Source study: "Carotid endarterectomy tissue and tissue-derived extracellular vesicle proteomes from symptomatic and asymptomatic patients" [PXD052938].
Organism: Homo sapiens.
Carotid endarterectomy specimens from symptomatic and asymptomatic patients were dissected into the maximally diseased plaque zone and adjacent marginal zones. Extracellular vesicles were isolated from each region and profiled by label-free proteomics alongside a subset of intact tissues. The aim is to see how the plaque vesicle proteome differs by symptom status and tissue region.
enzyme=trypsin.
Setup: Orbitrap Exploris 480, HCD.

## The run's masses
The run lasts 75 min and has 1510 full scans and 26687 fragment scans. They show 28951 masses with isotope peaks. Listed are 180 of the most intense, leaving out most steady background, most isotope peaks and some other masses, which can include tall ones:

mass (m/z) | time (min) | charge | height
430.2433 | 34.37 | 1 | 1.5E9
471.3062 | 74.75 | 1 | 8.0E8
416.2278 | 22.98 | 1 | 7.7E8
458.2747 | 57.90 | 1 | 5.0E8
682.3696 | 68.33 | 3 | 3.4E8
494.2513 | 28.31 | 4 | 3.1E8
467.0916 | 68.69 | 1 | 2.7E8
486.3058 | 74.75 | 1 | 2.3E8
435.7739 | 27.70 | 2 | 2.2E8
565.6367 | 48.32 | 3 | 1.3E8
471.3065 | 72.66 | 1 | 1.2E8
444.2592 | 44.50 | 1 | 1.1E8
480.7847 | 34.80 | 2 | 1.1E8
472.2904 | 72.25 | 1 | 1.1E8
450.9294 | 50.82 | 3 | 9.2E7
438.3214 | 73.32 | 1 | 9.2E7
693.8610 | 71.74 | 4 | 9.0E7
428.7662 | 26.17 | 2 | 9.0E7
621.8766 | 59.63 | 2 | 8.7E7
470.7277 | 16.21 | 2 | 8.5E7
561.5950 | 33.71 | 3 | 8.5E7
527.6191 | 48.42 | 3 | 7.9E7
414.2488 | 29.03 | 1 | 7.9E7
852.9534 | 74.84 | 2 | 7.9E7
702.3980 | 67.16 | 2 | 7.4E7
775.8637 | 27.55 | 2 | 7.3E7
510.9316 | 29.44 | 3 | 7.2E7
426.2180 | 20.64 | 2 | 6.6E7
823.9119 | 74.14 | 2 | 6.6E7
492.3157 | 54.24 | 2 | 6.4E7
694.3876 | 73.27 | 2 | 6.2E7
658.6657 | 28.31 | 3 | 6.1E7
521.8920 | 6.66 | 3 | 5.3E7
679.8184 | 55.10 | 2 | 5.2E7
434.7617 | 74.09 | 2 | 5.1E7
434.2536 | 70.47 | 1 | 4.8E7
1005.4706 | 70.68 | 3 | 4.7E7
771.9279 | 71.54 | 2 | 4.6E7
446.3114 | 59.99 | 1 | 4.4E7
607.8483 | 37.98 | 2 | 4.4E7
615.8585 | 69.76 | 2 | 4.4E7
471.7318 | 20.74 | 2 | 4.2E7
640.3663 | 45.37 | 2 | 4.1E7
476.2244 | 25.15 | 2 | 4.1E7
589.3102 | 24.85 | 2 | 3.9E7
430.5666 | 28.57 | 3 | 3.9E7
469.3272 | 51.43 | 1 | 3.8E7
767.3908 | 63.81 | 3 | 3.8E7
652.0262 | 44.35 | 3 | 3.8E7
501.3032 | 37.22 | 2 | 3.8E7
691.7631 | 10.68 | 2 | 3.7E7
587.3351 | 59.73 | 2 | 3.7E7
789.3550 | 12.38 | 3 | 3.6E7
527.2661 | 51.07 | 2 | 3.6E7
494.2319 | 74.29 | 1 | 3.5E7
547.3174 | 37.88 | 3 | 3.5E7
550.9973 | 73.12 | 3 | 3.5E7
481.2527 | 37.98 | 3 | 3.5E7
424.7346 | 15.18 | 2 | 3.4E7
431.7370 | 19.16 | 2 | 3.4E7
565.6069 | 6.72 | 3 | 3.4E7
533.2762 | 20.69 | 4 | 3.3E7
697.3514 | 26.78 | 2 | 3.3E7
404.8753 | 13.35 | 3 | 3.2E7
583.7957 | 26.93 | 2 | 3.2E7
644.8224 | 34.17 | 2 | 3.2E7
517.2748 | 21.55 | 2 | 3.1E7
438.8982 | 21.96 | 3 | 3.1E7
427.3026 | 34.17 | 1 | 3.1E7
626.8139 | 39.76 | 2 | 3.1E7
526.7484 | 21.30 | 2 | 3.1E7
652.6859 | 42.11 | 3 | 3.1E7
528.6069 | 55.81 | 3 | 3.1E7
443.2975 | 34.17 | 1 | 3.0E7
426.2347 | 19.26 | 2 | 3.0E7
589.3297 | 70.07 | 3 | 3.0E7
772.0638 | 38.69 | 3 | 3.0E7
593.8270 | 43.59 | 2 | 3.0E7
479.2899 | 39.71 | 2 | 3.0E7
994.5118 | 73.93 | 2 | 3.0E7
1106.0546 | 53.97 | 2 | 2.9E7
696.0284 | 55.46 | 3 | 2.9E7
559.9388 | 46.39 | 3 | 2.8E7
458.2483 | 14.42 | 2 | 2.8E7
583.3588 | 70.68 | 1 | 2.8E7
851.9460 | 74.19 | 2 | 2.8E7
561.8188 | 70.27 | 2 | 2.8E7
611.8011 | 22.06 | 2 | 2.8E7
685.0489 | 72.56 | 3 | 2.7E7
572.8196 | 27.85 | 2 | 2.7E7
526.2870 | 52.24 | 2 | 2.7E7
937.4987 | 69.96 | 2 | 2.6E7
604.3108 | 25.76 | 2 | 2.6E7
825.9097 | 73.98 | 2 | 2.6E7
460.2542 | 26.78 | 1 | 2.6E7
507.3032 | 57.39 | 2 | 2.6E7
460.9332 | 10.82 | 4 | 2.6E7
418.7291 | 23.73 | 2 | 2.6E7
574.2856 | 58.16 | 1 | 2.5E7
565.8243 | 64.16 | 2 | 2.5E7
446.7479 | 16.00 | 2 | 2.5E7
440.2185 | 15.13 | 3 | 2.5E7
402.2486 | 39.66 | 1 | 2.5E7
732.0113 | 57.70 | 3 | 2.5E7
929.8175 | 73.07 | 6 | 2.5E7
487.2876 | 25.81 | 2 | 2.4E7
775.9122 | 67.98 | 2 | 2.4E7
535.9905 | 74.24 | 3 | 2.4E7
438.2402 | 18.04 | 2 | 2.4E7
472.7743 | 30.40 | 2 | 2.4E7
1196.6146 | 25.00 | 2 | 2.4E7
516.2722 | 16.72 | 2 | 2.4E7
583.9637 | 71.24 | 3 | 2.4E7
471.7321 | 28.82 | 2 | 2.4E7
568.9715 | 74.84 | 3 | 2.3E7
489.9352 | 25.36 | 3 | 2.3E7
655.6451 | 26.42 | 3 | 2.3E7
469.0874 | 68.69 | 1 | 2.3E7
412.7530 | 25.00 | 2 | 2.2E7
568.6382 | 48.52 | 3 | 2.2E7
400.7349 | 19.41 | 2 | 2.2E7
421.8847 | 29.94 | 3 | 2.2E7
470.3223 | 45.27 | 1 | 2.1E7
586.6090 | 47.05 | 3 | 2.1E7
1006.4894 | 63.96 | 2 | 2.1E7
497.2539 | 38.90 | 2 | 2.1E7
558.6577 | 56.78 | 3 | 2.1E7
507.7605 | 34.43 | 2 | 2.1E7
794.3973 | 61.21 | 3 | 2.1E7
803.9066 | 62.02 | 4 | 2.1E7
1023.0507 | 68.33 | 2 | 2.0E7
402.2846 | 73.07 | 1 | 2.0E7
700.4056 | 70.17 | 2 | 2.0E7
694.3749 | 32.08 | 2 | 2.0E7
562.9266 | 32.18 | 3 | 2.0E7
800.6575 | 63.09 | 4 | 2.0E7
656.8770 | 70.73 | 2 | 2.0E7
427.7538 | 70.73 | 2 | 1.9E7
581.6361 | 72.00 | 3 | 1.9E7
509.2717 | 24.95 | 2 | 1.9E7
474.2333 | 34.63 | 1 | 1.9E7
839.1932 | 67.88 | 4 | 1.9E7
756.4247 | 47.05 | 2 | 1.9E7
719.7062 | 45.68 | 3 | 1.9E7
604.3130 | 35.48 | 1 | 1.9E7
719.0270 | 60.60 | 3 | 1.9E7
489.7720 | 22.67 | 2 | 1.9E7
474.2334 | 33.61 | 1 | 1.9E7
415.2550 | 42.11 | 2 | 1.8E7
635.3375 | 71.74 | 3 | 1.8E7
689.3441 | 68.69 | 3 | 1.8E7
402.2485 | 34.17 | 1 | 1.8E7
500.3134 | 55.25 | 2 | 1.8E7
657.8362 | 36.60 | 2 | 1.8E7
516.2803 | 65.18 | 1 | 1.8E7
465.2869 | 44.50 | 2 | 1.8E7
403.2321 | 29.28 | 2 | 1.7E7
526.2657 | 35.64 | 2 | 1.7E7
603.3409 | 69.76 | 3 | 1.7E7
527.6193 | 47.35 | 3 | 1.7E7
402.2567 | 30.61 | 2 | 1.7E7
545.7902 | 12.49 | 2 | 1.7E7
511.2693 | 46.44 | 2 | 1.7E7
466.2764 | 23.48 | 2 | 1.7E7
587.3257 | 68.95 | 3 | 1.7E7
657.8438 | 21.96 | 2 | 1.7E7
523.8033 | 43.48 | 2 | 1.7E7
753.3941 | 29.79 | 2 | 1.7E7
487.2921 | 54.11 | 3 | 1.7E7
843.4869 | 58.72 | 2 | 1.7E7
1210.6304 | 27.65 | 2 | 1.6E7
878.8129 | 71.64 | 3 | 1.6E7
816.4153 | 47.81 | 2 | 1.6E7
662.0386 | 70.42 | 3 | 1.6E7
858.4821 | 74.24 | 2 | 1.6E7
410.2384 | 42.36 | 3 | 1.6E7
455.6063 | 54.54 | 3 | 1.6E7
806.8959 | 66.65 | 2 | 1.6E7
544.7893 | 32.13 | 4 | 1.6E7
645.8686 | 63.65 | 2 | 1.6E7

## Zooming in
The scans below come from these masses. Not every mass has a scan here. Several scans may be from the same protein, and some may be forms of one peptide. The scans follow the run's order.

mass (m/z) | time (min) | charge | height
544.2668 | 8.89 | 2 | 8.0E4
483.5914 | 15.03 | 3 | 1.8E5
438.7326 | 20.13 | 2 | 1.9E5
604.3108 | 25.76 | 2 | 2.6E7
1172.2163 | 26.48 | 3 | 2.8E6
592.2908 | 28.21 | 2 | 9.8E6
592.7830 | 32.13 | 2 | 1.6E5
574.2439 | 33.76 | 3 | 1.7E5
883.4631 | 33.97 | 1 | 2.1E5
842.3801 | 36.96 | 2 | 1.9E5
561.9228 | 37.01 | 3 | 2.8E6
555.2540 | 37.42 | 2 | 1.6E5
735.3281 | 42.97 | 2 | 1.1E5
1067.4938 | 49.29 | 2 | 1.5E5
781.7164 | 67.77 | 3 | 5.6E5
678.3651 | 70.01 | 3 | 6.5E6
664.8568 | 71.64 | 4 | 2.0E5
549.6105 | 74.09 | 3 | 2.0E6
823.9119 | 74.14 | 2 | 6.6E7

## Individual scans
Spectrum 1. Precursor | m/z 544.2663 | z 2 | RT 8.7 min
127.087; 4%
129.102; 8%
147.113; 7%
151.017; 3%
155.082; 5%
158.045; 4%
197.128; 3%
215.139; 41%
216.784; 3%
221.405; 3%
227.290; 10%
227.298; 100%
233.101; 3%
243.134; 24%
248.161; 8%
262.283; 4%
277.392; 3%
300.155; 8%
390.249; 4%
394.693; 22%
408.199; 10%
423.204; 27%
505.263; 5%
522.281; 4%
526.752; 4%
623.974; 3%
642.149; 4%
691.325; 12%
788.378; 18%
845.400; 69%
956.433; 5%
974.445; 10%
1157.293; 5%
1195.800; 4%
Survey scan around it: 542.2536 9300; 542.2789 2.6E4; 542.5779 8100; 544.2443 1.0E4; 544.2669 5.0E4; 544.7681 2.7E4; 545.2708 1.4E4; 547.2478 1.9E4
Fragment assignments:
- 147.11: y1
- 248.16: y2
- 505.26: y4
- 691.33: y6
- 788.38: y7
- 394.69: y7²⁺
- 845.40: y8
- 423.20: y8²⁺
- 974.45: y9
- 243.13: b2
- 300.16: b3
- 129.10: y1-H2O
- 956.43: y9-H2O
- 215.14: a2
- 127.09: int GP-CO
- 155.08: int GP
Best match: LEGPGEQETK
ID confidence: very strong

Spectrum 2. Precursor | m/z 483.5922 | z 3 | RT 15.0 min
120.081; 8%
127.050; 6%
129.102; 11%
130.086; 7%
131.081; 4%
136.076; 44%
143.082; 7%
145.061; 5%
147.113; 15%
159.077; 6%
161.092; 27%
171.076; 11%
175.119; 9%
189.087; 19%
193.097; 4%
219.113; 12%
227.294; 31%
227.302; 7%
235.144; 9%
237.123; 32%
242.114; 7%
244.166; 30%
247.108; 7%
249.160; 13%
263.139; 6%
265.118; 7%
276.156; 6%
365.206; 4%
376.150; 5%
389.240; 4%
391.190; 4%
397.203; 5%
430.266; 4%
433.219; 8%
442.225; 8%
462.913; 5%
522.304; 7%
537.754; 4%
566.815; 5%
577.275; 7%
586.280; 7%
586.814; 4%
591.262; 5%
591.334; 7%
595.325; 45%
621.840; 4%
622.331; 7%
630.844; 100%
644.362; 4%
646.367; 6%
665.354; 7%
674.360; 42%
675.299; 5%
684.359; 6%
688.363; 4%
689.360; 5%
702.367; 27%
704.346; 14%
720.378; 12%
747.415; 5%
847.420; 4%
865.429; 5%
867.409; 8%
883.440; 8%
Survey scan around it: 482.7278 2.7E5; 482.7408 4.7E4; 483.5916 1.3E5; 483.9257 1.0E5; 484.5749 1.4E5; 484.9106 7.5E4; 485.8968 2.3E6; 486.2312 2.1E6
Fragment assignments:
- 175.12: y1
- 522.30: y4
- 747.42: y6
- 566.82: y9²⁺
- 595.33: y10²⁺
- 630.84: y11²⁺
- 674.36: y12²⁺
- 189.09: b2
- 365.21: y6-H2O²⁺
- 586.81: y10-NH3²⁺
- 621.84: y11-H2O²⁺
- 622.33: y11-NH3²⁺
- 665.35: y12-H2O²⁺
- 171.08: b2-H2O
- 242.11: b3-H2O
- 161.09: a2
- 131.08: int SA-CO
- 159.08: int SA
- 120.08: immonium F
Best match: TSAGTRQPQFISR
ID confidence: very strong

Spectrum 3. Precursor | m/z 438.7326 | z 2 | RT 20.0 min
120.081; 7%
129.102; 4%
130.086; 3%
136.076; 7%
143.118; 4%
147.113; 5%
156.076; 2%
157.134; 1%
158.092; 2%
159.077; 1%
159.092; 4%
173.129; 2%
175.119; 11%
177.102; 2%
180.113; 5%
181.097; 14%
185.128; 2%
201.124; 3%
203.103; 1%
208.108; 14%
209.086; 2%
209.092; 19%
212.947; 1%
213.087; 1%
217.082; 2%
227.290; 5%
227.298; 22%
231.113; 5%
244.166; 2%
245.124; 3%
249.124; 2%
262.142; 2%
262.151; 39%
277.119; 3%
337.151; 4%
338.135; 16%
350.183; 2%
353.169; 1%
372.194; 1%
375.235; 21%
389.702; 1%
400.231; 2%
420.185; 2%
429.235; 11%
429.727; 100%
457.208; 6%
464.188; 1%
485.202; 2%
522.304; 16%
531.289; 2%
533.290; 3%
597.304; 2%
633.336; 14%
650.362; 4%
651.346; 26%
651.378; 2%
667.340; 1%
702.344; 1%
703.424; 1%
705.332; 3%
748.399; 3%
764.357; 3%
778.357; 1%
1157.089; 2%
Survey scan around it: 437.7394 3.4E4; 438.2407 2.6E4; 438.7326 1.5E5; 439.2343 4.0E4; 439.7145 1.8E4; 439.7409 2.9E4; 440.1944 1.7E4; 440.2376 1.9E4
Fragment assignments:
- 175.12: y1
- 262.15: y2
- 375.24: y3
- 522.30: y4
- 651.35: y5
- 748.40: y6
- 702.34: b6
- 158.09: y1-NH3
- 245.12: y2-NH3
- 633.34: y5-H2O
- 208.11: b2-H2O
- 209.09: b2-NH3
- 337.15: b3-H2O
- 338.14: b3-NH3
- 485.20: b4-NH3
- 597.30: b5-H2O
- 429.73: parent-H2O²⁺
- 173.13: int IS-CO
- 201.12: int IS
- 249.12: int Q[Deamidated]F-CO
- 277.12: int Q[Deamidated]F
- 120.08: immonium F
Best match: QPQ[Deamidated]FISR
ID confidence: very strong

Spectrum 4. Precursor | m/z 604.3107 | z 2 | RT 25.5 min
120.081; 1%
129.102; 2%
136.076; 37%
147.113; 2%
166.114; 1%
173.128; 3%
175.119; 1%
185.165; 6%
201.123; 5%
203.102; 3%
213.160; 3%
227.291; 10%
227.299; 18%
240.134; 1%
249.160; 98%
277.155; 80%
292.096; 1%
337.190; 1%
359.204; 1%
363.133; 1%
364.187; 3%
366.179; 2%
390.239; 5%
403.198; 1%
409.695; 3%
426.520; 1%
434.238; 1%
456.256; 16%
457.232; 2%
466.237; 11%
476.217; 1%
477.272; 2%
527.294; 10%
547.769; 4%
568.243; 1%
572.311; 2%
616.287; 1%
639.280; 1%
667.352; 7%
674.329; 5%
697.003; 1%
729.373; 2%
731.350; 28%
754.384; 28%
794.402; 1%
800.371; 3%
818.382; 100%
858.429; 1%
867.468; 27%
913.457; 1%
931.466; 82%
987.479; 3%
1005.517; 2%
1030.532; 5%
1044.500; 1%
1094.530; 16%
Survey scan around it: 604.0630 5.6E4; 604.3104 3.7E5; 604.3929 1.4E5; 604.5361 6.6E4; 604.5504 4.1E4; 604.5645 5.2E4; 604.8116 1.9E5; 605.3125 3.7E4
Fragment assignments:
- 203.10: y2
- 359.20: y3
- 456.26: y4
- 527.29: y5
- 674.33: y6
- 731.35: y7
- 366.18: y7²⁺
- 818.38: y8
- 409.70: y8²⁺
- 931.47: y9
- 466.24: y9²⁺
- 1094.53: y10
- 547.77: y10²⁺
- 277.16: b2
- 390.24: b3
- 477.27: b4
- 1005.52: b9
- 667.35: y7-CH4SO
- 754.38: y8-CH4SO
- 800.37: y8-H2O
- 867.47: y9-CH4SO
- 913.46: y9-H2O
- 434.24: y9-CH4SO²⁺
- 457.23: y9-H2O²⁺
- 1030.53: y10-CH4SO
- 249.16: a2
- 572.31: parent-CH4SO²⁺
- 173.13: int IS-CO
- 201.12: int IS
- 292.10: int SGM[Oxidation]
- 363.13: int SGM[Oxidation]A
- 364.19: int YIS
- 136.08: immonium Y
Best match: IYISGM[Oxidation]APRPS
ID confidence: very strong

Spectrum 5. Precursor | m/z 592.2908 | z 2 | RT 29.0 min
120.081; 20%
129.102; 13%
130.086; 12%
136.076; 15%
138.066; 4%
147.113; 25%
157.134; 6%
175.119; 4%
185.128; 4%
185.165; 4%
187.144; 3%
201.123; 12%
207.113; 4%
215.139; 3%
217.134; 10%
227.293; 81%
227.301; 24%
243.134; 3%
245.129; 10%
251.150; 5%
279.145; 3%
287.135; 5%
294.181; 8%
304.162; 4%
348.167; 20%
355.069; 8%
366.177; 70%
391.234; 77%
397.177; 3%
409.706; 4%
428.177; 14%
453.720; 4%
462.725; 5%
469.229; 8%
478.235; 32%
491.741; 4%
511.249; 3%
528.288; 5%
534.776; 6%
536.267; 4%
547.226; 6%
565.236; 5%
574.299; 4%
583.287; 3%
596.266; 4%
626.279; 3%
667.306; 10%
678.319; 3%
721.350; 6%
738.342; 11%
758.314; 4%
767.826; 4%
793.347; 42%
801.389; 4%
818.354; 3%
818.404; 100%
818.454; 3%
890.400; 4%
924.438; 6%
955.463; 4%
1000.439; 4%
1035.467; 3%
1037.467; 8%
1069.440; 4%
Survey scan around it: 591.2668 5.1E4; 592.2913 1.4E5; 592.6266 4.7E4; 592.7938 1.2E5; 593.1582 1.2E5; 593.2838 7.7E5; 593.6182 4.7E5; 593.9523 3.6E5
Fragment assignments:
- 147.11: y1
- 294.18: y2
- 391.23: y3
- 304.16: y5²⁺
- 721.35: y6
- 818.40: y7
- 409.71: y7²⁺
- 955.46: y8
- 478.24: y8²⁺
- 534.78: y9²⁺
- 366.18: b3
- 678.32: b6
- 793.35: b7
- 397.18: b7²⁺
- 890.40: b8
- 1037.47: b9
- 129.10: y1-H2O
- 130.09: y1-NH3
- 469.23: y8-H2O²⁺
- 348.17: b3-H2O
- 201.12: a2
- 583.29: parent-H2O²⁺
- 217.13: int PF-CO
- 245.13: int PF
- 251.15: int LH
- 428.18: int PNTD
- 120.08: immonium F
Best match: DLHPNTDPFK
ID confidence: very strong

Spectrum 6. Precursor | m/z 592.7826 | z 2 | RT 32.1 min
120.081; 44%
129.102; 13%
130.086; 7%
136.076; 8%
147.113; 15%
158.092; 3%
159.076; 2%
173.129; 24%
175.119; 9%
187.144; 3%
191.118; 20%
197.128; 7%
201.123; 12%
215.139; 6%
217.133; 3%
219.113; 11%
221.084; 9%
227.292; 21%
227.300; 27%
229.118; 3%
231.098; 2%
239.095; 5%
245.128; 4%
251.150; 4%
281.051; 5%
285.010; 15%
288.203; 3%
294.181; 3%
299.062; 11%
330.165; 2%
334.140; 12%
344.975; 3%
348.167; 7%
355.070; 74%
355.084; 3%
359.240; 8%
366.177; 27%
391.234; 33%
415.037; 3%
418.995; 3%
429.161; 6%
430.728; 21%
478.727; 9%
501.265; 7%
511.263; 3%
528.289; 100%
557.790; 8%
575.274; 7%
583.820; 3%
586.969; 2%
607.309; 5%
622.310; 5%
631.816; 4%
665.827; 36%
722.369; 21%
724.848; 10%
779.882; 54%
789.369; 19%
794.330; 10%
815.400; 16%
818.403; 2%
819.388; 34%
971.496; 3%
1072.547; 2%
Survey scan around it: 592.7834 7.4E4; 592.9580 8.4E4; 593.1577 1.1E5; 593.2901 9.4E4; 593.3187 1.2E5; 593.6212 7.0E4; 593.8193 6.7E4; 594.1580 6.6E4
Relative to scan 5, the neutral mass is about 0.98 Da heavier. Recurring here: scan 5's b3, y1, y2 and y3. Moved by the same mass, divided by the ion's charge: scan 5's b7 to 794.33, y7 to 819.39, y8²⁺ to 478.73.
Fragment assignments:
- 147.11: y1
- 294.18: y2
- 391.23: y3
- 607.31: y5
- 819.39: y7
- 478.73: y8²⁺
- 229.12: b2
- 366.18: b3
- 794.33: b7
- 129.10: y1-H2O
- 130.09: y1-NH3
- 348.17: b3-H2O
- 201.12: a2
- 429.16: int PN[Deamidated]TD
- 120.08: immonium F
Best match: DLHPN[Deamidated]TDPFK
ID confidence: very strong

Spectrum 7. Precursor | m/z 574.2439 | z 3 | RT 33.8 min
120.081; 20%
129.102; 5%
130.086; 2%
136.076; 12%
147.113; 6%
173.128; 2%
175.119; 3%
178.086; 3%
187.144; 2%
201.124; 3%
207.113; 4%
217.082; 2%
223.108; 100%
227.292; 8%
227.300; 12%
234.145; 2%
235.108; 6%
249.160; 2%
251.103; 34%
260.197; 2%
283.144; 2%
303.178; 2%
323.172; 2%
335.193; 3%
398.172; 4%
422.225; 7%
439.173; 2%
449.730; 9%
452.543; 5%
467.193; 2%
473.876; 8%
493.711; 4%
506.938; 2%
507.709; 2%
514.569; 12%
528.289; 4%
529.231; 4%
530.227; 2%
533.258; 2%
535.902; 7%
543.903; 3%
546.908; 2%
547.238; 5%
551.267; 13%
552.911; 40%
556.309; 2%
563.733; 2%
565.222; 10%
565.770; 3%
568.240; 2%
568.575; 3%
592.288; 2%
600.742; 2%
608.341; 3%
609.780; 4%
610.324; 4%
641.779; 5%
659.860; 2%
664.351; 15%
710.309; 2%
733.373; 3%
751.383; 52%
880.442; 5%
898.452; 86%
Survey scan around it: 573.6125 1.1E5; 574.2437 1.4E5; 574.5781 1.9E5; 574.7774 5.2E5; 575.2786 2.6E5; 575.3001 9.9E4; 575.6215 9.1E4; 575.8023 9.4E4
Fragment assignments:
- 175.12: y1
- 303.18: y3
- 592.29: y6
- 563.73: y11²⁺
- 641.78: y13²⁺
- 710.31: y14²⁺
- 473.88: y14³⁺
- 535.90: y15³⁺
- 439.17: b3
- 565.22: b10²⁺
- 600.74: b11²⁺
- 528.29: y6-CH4SO
- 609.78: y13-CH4SO²⁺
- 552.91: parent-CH4SO³⁺
- 568.24: parent-H2O³⁺
- 568.58: parent-H2O³⁺ 13C
Best match: DWHGVPGQVDAAM[Oxidation]AGR with a calcium ion in place of two protons (+37.947 Da); the site is not settled
ID confidence: very weak

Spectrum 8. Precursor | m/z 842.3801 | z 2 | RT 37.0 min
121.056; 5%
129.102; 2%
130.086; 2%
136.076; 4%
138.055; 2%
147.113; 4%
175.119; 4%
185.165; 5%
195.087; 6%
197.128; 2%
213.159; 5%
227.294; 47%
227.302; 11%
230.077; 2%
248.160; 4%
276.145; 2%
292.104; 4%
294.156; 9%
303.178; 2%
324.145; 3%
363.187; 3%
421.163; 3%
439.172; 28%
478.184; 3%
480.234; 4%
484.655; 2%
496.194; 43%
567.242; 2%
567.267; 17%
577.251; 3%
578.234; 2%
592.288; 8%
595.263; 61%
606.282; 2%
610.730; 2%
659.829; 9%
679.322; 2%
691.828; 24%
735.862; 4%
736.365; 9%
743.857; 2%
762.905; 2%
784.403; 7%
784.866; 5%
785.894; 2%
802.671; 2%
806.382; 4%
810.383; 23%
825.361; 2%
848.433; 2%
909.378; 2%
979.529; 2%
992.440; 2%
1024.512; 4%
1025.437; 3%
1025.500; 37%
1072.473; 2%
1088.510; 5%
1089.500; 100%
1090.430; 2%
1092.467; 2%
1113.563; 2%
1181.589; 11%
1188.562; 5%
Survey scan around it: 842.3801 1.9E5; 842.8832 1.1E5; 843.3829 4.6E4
Fragment assignments:
- 175.12: y1
- 303.18: y3
- 592.29: y6
- 806.38: y8
- 992.44: y10
- 1089.50: y11
- 1188.56: y12
- 691.83: y14²⁺
- 784.87: y15²⁺
- 439.17: b3
- 496.19: b4
- 595.26: b5
- 1092.47: b10
- 1025.50: y11-CH4SO
- 1072.47: y11-NH3
- 1181.59: y13-CH4SO
- 659.83: y14-CH4SO²⁺
- 421.16: b3-H2O
- 478.18: b4-H2O
- 577.25: b5-H2O
- 567.27: a5
- 810.38: parent-CH4SO²⁺
- 195.09: int HG
- 197.13: int VP
- 294.16: int HGV
- 324.15: int WH
- 480.23: int WHGV
Best match: DWHGVPGQ[Deamidated]VDAAM[Oxidation]AGR
ID confidence: strong

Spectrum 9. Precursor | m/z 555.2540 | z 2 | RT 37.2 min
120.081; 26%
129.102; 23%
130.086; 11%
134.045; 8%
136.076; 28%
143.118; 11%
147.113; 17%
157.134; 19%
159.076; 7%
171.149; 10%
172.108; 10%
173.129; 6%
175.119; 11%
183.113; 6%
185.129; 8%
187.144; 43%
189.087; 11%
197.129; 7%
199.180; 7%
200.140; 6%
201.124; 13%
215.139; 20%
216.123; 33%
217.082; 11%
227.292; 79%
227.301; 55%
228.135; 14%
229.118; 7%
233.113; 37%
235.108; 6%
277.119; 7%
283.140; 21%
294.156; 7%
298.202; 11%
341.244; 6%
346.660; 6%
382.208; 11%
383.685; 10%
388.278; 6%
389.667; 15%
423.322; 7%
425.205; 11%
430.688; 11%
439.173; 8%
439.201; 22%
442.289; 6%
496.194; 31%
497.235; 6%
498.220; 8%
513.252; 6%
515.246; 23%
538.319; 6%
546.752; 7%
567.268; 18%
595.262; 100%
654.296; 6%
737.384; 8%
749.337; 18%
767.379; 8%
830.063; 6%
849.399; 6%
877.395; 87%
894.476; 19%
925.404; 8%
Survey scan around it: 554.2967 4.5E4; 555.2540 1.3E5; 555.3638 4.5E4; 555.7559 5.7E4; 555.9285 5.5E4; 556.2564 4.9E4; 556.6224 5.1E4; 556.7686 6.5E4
Relative to scan 8, this peptide measures about 574.25 Da lighter. The peaks in common include scan 8's b3, b4 and b5. Shifted by that mass: that scan's y11 to 515.25 (y5 here).
Fragment assignments:
- 134.05: y1
- 233.11: y2
- 515.25: y5
- 439.17: b3
- 496.19: b4
- 595.26: b5
- 346.66: b6²⁺
- 749.34: b7
- 877.40: b8
- 439.20: b8²⁺
- 497.24: y5-H2O
- 498.22: y5-NH3
- 430.69: b8-NH3²⁺
- 567.27: a5
- 849.40: a8
- 283.14: int PGQ
- 294.16: int HGV
- 382.21: int VPGQ
Best match: DWHGVPGQVD
ID confidence: very strong

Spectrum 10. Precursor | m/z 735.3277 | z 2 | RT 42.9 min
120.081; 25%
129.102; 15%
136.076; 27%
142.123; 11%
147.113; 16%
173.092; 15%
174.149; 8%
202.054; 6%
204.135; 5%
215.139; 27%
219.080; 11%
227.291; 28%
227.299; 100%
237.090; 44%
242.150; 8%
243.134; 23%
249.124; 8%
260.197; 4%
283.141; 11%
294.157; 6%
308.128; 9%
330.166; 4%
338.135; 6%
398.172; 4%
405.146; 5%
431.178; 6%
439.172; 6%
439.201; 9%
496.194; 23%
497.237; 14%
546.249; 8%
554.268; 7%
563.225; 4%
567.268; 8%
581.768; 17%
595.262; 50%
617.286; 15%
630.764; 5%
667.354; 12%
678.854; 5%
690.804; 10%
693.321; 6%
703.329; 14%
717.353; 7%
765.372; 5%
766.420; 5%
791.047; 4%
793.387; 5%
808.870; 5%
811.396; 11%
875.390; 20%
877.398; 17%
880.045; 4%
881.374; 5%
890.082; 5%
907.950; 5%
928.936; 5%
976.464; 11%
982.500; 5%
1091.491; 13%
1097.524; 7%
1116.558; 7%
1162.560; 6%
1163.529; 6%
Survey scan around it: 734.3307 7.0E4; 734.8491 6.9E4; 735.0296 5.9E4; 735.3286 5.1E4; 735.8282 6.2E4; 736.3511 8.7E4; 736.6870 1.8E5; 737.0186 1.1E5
Relative to scan 8, this peptide measures about 214.10 Da lighter. Recurring here: that scan's b3, b4 and b5. Moved by the same mass: scan 8's y11 to 875.39 (y9 here).
Fragment assignments:
- 237.09: y2
- 308.13: y3
- 875.39: y9
- 439.17: b3
- 496.19: b4
- 595.26: b5
- 877.40: b8
- 439.20: b8²⁺
- 976.46: b9
- 1091.49: b10
- 546.25: b10²⁺
- 581.77: b11²⁺
- 617.29: b12²⁺
- 690.80: b13²⁺
- 173.09: y2-CH4SO
- 219.08: y2-H2O
- 811.40: y9-CH4SO
- 567.27: a5
- 703.33: parent-CH4SO²⁺
- 283.14: int PGQ
- 294.16: int HGV
- 405.15: int DAAM[Oxidation]
- 497.24: int PGQVD
Best match: DWHGVPGQVDAAM[Oxidation]A
ID confidence: very strong

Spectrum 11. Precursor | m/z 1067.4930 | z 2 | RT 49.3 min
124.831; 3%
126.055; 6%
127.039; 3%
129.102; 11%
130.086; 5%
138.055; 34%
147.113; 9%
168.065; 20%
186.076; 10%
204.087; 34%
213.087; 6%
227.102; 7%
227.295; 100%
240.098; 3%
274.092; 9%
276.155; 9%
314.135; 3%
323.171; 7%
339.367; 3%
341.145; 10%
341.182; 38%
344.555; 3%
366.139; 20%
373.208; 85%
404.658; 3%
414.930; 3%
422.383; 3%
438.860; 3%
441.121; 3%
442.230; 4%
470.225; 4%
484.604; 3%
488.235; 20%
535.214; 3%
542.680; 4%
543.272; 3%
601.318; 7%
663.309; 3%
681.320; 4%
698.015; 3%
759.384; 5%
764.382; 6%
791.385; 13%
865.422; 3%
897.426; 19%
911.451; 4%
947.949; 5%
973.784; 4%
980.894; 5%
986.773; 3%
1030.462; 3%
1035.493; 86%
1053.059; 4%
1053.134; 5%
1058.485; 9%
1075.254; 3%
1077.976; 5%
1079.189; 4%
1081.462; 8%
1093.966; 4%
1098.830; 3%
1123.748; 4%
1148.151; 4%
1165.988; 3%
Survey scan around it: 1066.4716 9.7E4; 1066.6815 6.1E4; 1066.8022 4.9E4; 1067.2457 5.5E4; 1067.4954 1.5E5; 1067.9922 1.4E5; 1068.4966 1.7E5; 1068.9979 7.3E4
Fragment assignments:
- 147.11: y1
- 276.16: y2
- 373.21: y3
- 488.24: y4
- 601.32: y5
- 764.38: y6
- 911.45: y7
- 1058.49: y8
- 791.39: y13²⁺
- 897.43: y15²⁺
- 947.95: y16²⁺
- 240.10: b2
- 341.15: b3
- 681.32: b6
- 129.10: y1-H2O
- 130.09: y1-NH3
- 470.23: y4-H2O
- 759.38: y13-CH4SO²⁺
- 865.42: y15-CH4SO²⁺
- 535.21: b5-H2O
- 663.31: b6-H2O
- 1035.49: parent-CH4SO²⁺
- 314.14: int TPD
- 341.18: int PDK
- 442.23: int TPDK
Best match: [Gln->pyro-Glu]-QQTPDKPSPNM[Oxidation]FYIDPEK
ID confidence: very strong

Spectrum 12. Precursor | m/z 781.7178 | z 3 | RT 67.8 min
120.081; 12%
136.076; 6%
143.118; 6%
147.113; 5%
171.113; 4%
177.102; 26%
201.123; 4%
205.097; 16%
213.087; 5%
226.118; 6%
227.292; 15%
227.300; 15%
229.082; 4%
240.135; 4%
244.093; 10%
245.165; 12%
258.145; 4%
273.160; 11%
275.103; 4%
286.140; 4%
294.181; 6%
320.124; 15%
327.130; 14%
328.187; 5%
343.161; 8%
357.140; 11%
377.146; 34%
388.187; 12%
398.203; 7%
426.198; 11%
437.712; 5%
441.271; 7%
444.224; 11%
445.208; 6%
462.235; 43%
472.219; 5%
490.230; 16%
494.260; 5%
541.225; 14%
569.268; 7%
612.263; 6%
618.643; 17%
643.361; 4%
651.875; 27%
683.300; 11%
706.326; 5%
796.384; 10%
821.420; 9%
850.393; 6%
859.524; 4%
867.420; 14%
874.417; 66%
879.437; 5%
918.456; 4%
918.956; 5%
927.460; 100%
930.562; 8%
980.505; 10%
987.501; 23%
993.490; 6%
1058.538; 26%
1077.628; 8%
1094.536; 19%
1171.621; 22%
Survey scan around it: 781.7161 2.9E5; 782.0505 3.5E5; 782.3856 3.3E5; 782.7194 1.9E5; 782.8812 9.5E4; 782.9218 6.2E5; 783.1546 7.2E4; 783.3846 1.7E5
Fragment assignments:
- 569.27: y5
- 706.33: y6
- 874.42: y8
- 437.71: y8²⁺
- 987.50: y9
- 1058.54: y10
- 1171.62: y11
- 821.42: y16²⁺
- 927.46: y18²⁺
- 205.10: b2
- 320.12: b3
- 377.15: b4
- 490.23: b5
- 918.46: y18-H2O²⁺
- 918.96: y18-NH3²⁺
- 472.22: b5-H2O
- 177.10: a2
- 462.24: a5
- 143.12: int GI-CO
- 171.11: int GI
- 213.09: int PD
- 286.14: int DGI
- 327.13: int PDN
- 426.20: int PDNV
- 541.23: int PDNVD
- 612.26: int PDNVDA
- 120.08: immonium F
- 136.08: immonium Y
Best match: GFDGIPDNVDAALALPAHSYSGR
ID confidence: very strong

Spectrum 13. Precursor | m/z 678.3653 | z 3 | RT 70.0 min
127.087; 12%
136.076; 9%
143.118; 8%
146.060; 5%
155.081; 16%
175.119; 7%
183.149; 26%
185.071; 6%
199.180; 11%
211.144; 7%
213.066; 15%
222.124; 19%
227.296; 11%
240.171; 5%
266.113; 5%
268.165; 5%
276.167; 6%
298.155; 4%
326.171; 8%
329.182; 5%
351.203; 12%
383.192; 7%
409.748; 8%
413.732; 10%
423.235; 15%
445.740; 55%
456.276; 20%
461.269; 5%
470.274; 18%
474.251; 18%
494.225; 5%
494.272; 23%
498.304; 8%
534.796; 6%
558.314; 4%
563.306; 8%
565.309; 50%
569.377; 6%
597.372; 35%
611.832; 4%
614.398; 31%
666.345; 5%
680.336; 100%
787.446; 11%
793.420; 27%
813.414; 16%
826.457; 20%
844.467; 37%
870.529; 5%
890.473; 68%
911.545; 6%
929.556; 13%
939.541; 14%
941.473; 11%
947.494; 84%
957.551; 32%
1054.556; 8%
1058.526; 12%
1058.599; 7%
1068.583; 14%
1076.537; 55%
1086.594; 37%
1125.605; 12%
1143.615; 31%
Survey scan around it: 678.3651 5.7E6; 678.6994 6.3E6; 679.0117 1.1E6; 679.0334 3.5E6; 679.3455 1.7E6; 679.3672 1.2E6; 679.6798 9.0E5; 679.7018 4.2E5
Fragment assignments:
- 175.12: y1
- 276.17: y2
- 423.24: y3
- 494.27: y4
- 565.31: y5
- 680.34: y6
- 793.42: y7
- 890.47: y8
- 445.74: y8²⁺
- 947.49: y9
- 474.25: y9²⁺
- 1076.54: y10
- 498.30: b4
- 597.37: b5
- 787.45: b6
- 844.47: b7
- 957.55: b8
- 1086.59: b9
- 1143.62: b10
- 1058.53: y10-H2O
- 826.46: b7-H2O
- 413.73: b7-H2O²⁺
- 939.54: b8-H2O
- 470.27: b8-H2O²⁺
- 1068.58: b9-H2O
- 534.80: b9-H2O²⁺
- 1125.61: b10-H2O
- 563.31: b10-H2O²⁺
- 611.83: b11-H2O²⁺
- 199.18: a2
- 569.38: a5
- 929.56: a8
- 1058.60: a9
- 127.09: int GP-CO
- 155.08: int GP
- 183.15: int PI-CO
- 211.14: int PI
- 268.17: int GPI
- 326.17: int PID
- 383.19: int GPID
Best match: LIRDVW[Trp->Kynurenin]GIEGPIDAAFTR
ID confidence: strong

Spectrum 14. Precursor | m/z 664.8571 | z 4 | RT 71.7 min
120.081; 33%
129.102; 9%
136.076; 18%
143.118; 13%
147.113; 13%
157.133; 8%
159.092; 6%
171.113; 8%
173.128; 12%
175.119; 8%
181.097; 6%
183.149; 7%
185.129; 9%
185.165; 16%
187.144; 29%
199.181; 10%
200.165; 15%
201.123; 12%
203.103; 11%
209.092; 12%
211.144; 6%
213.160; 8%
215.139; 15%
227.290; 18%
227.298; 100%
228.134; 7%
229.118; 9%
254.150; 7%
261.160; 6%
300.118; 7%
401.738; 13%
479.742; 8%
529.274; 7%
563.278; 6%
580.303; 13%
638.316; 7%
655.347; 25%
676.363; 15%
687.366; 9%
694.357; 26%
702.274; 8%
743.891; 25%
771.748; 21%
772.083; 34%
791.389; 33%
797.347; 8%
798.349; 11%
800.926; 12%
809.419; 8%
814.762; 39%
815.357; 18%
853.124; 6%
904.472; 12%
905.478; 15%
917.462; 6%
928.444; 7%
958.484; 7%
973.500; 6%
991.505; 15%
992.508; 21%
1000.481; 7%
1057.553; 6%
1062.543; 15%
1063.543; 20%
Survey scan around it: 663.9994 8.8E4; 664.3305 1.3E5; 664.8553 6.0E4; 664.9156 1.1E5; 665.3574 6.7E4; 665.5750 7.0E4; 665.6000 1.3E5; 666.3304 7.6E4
Fragment assignments: none
Best match: unidentified

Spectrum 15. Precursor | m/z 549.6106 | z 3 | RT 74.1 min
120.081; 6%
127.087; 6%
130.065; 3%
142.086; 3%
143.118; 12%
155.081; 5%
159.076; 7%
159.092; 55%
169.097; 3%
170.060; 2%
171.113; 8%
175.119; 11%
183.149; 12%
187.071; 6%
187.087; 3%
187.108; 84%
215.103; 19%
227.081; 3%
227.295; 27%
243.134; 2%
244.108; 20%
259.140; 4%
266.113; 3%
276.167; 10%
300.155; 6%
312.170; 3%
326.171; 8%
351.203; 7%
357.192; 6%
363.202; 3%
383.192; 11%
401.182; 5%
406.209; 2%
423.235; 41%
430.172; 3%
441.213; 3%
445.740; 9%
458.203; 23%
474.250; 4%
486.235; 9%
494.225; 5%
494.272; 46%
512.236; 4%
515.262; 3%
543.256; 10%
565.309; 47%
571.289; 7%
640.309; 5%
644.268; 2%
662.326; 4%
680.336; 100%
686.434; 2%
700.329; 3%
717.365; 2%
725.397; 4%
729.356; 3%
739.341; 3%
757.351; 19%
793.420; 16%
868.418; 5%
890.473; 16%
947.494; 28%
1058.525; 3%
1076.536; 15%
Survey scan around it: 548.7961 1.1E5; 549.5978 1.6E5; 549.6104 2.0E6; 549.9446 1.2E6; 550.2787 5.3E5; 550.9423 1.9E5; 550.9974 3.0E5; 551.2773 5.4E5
Against scan 13, the neutral mass is about 386.26 Da lighter. Recurring here: scan 13's y5, y6, y7, y8, y8²⁺, y9, y9²⁺ and y10. Moved by the same mass: scan 13's b6 to 401.18 (b3 here), b7 to 458.20 (b4 here), b8 to 571.29 (b5 here), b9 to 700.33 (b6 here), b10 to 757.35 (b7 here).
Fragment assignments:
- 175.12: y1
- 276.17: y2
- 423.24: y3
- 494.27: y4
- 565.31: y5
- 680.34: y6
- 793.42: y7
- 890.47: y8
- 445.74: y8²⁺
- 947.49: y9
- 474.25: y9²⁺
- 1076.54: y10
- 215.10: b2
- 401.18: b3
- 458.20: b4
- 571.29: b5
- 700.33: b6
- 757.35: b7
- 259.14: y2-NH3
- 406.21: y3-NH3
- 662.33: y6-H2O
- 1058.53: y10-H2O
- 739.34: b7-H2O
- 187.11: a2
- 729.36: a7
- 127.09: int GP-CO
- 143.12: int GI-CO
- 155.08: int GP
- 159.08: int EG-CO
- 171.11: int GI
- 187.07: int EG
- 243.13: int IE
- 244.11: int WG
- 300.16: int GIE
- 326.17: int PID
- 357.19: int WGI
- 383.19: int GPID
- 486.24: int WGIE
- 120.08: immonium F
- 159.09: immonium W
Best match: DVWGIEGPIDAAFTR
ID confidence: very strong

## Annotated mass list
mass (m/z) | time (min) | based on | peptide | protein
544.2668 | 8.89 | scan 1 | LEGPGEQETK | SLC29A1
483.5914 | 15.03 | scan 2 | TSAGTRQPQFISR | VTN
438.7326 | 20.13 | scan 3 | QPQ[Deamidated]FISR | VTN (or a close relative)
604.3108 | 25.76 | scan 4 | IYISGM[Oxidation]APRPS | VTN
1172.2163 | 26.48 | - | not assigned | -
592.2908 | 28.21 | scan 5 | DLHPNTDPFK | CDH13
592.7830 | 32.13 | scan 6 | DLHPN[Deamidated]TDPFK | CDH13
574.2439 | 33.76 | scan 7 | DWHGVPGQVDAAM[Oxidation]AGR with a calcium ion in place of two protons (+37.947 Da) (unlocalised) (only a guess) | VTN, if the peptide is right
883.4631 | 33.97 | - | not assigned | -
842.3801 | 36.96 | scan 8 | DWHGVPGQ[Deamidated]VDAAM[Oxidation]AGR | VTN
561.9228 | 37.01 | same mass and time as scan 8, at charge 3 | DWHGVPGQ[Deamidated]VDAAM[Oxidation]AGR | VTN
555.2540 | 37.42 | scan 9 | DWHGVPGQVD | VTN
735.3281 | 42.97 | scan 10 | DWHGVPGQVDAAM[Oxidation]A | VTN
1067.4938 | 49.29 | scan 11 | [Gln->pyro-Glu]-QQTPDKPSPNM[Oxidation]FYIDPEK | CDH13
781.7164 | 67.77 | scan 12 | GFDGIPDNVDAALALPAHSYSGR | VTN
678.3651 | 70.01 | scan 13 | LIRDVW[Trp->Kynurenin]GIEGPIDAAFTR | VTN
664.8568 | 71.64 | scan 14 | not assigned | -
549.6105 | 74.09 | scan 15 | DVWGIEGPIDAAFTR | VTN
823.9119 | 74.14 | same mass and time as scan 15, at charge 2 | DVWGIEGPIDAAFTR | VTN

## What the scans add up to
- Scans 2, 3, 4, 8, 9, 10, 12, 13 and 15: 9 peptides of Vitronectin (VTN, P04004). These scans cover residues 195-212, 246-268 and 325-364 of its 478 residues. 1 of the peptides could also come from a close relative. Scan 7 may belong here too.
- Scans 5, 6 and 11: 2 peptides of Cadherin-13 (CDH13, P55290). These scans cover residues 288-305 and 610-619 of its 713 residues.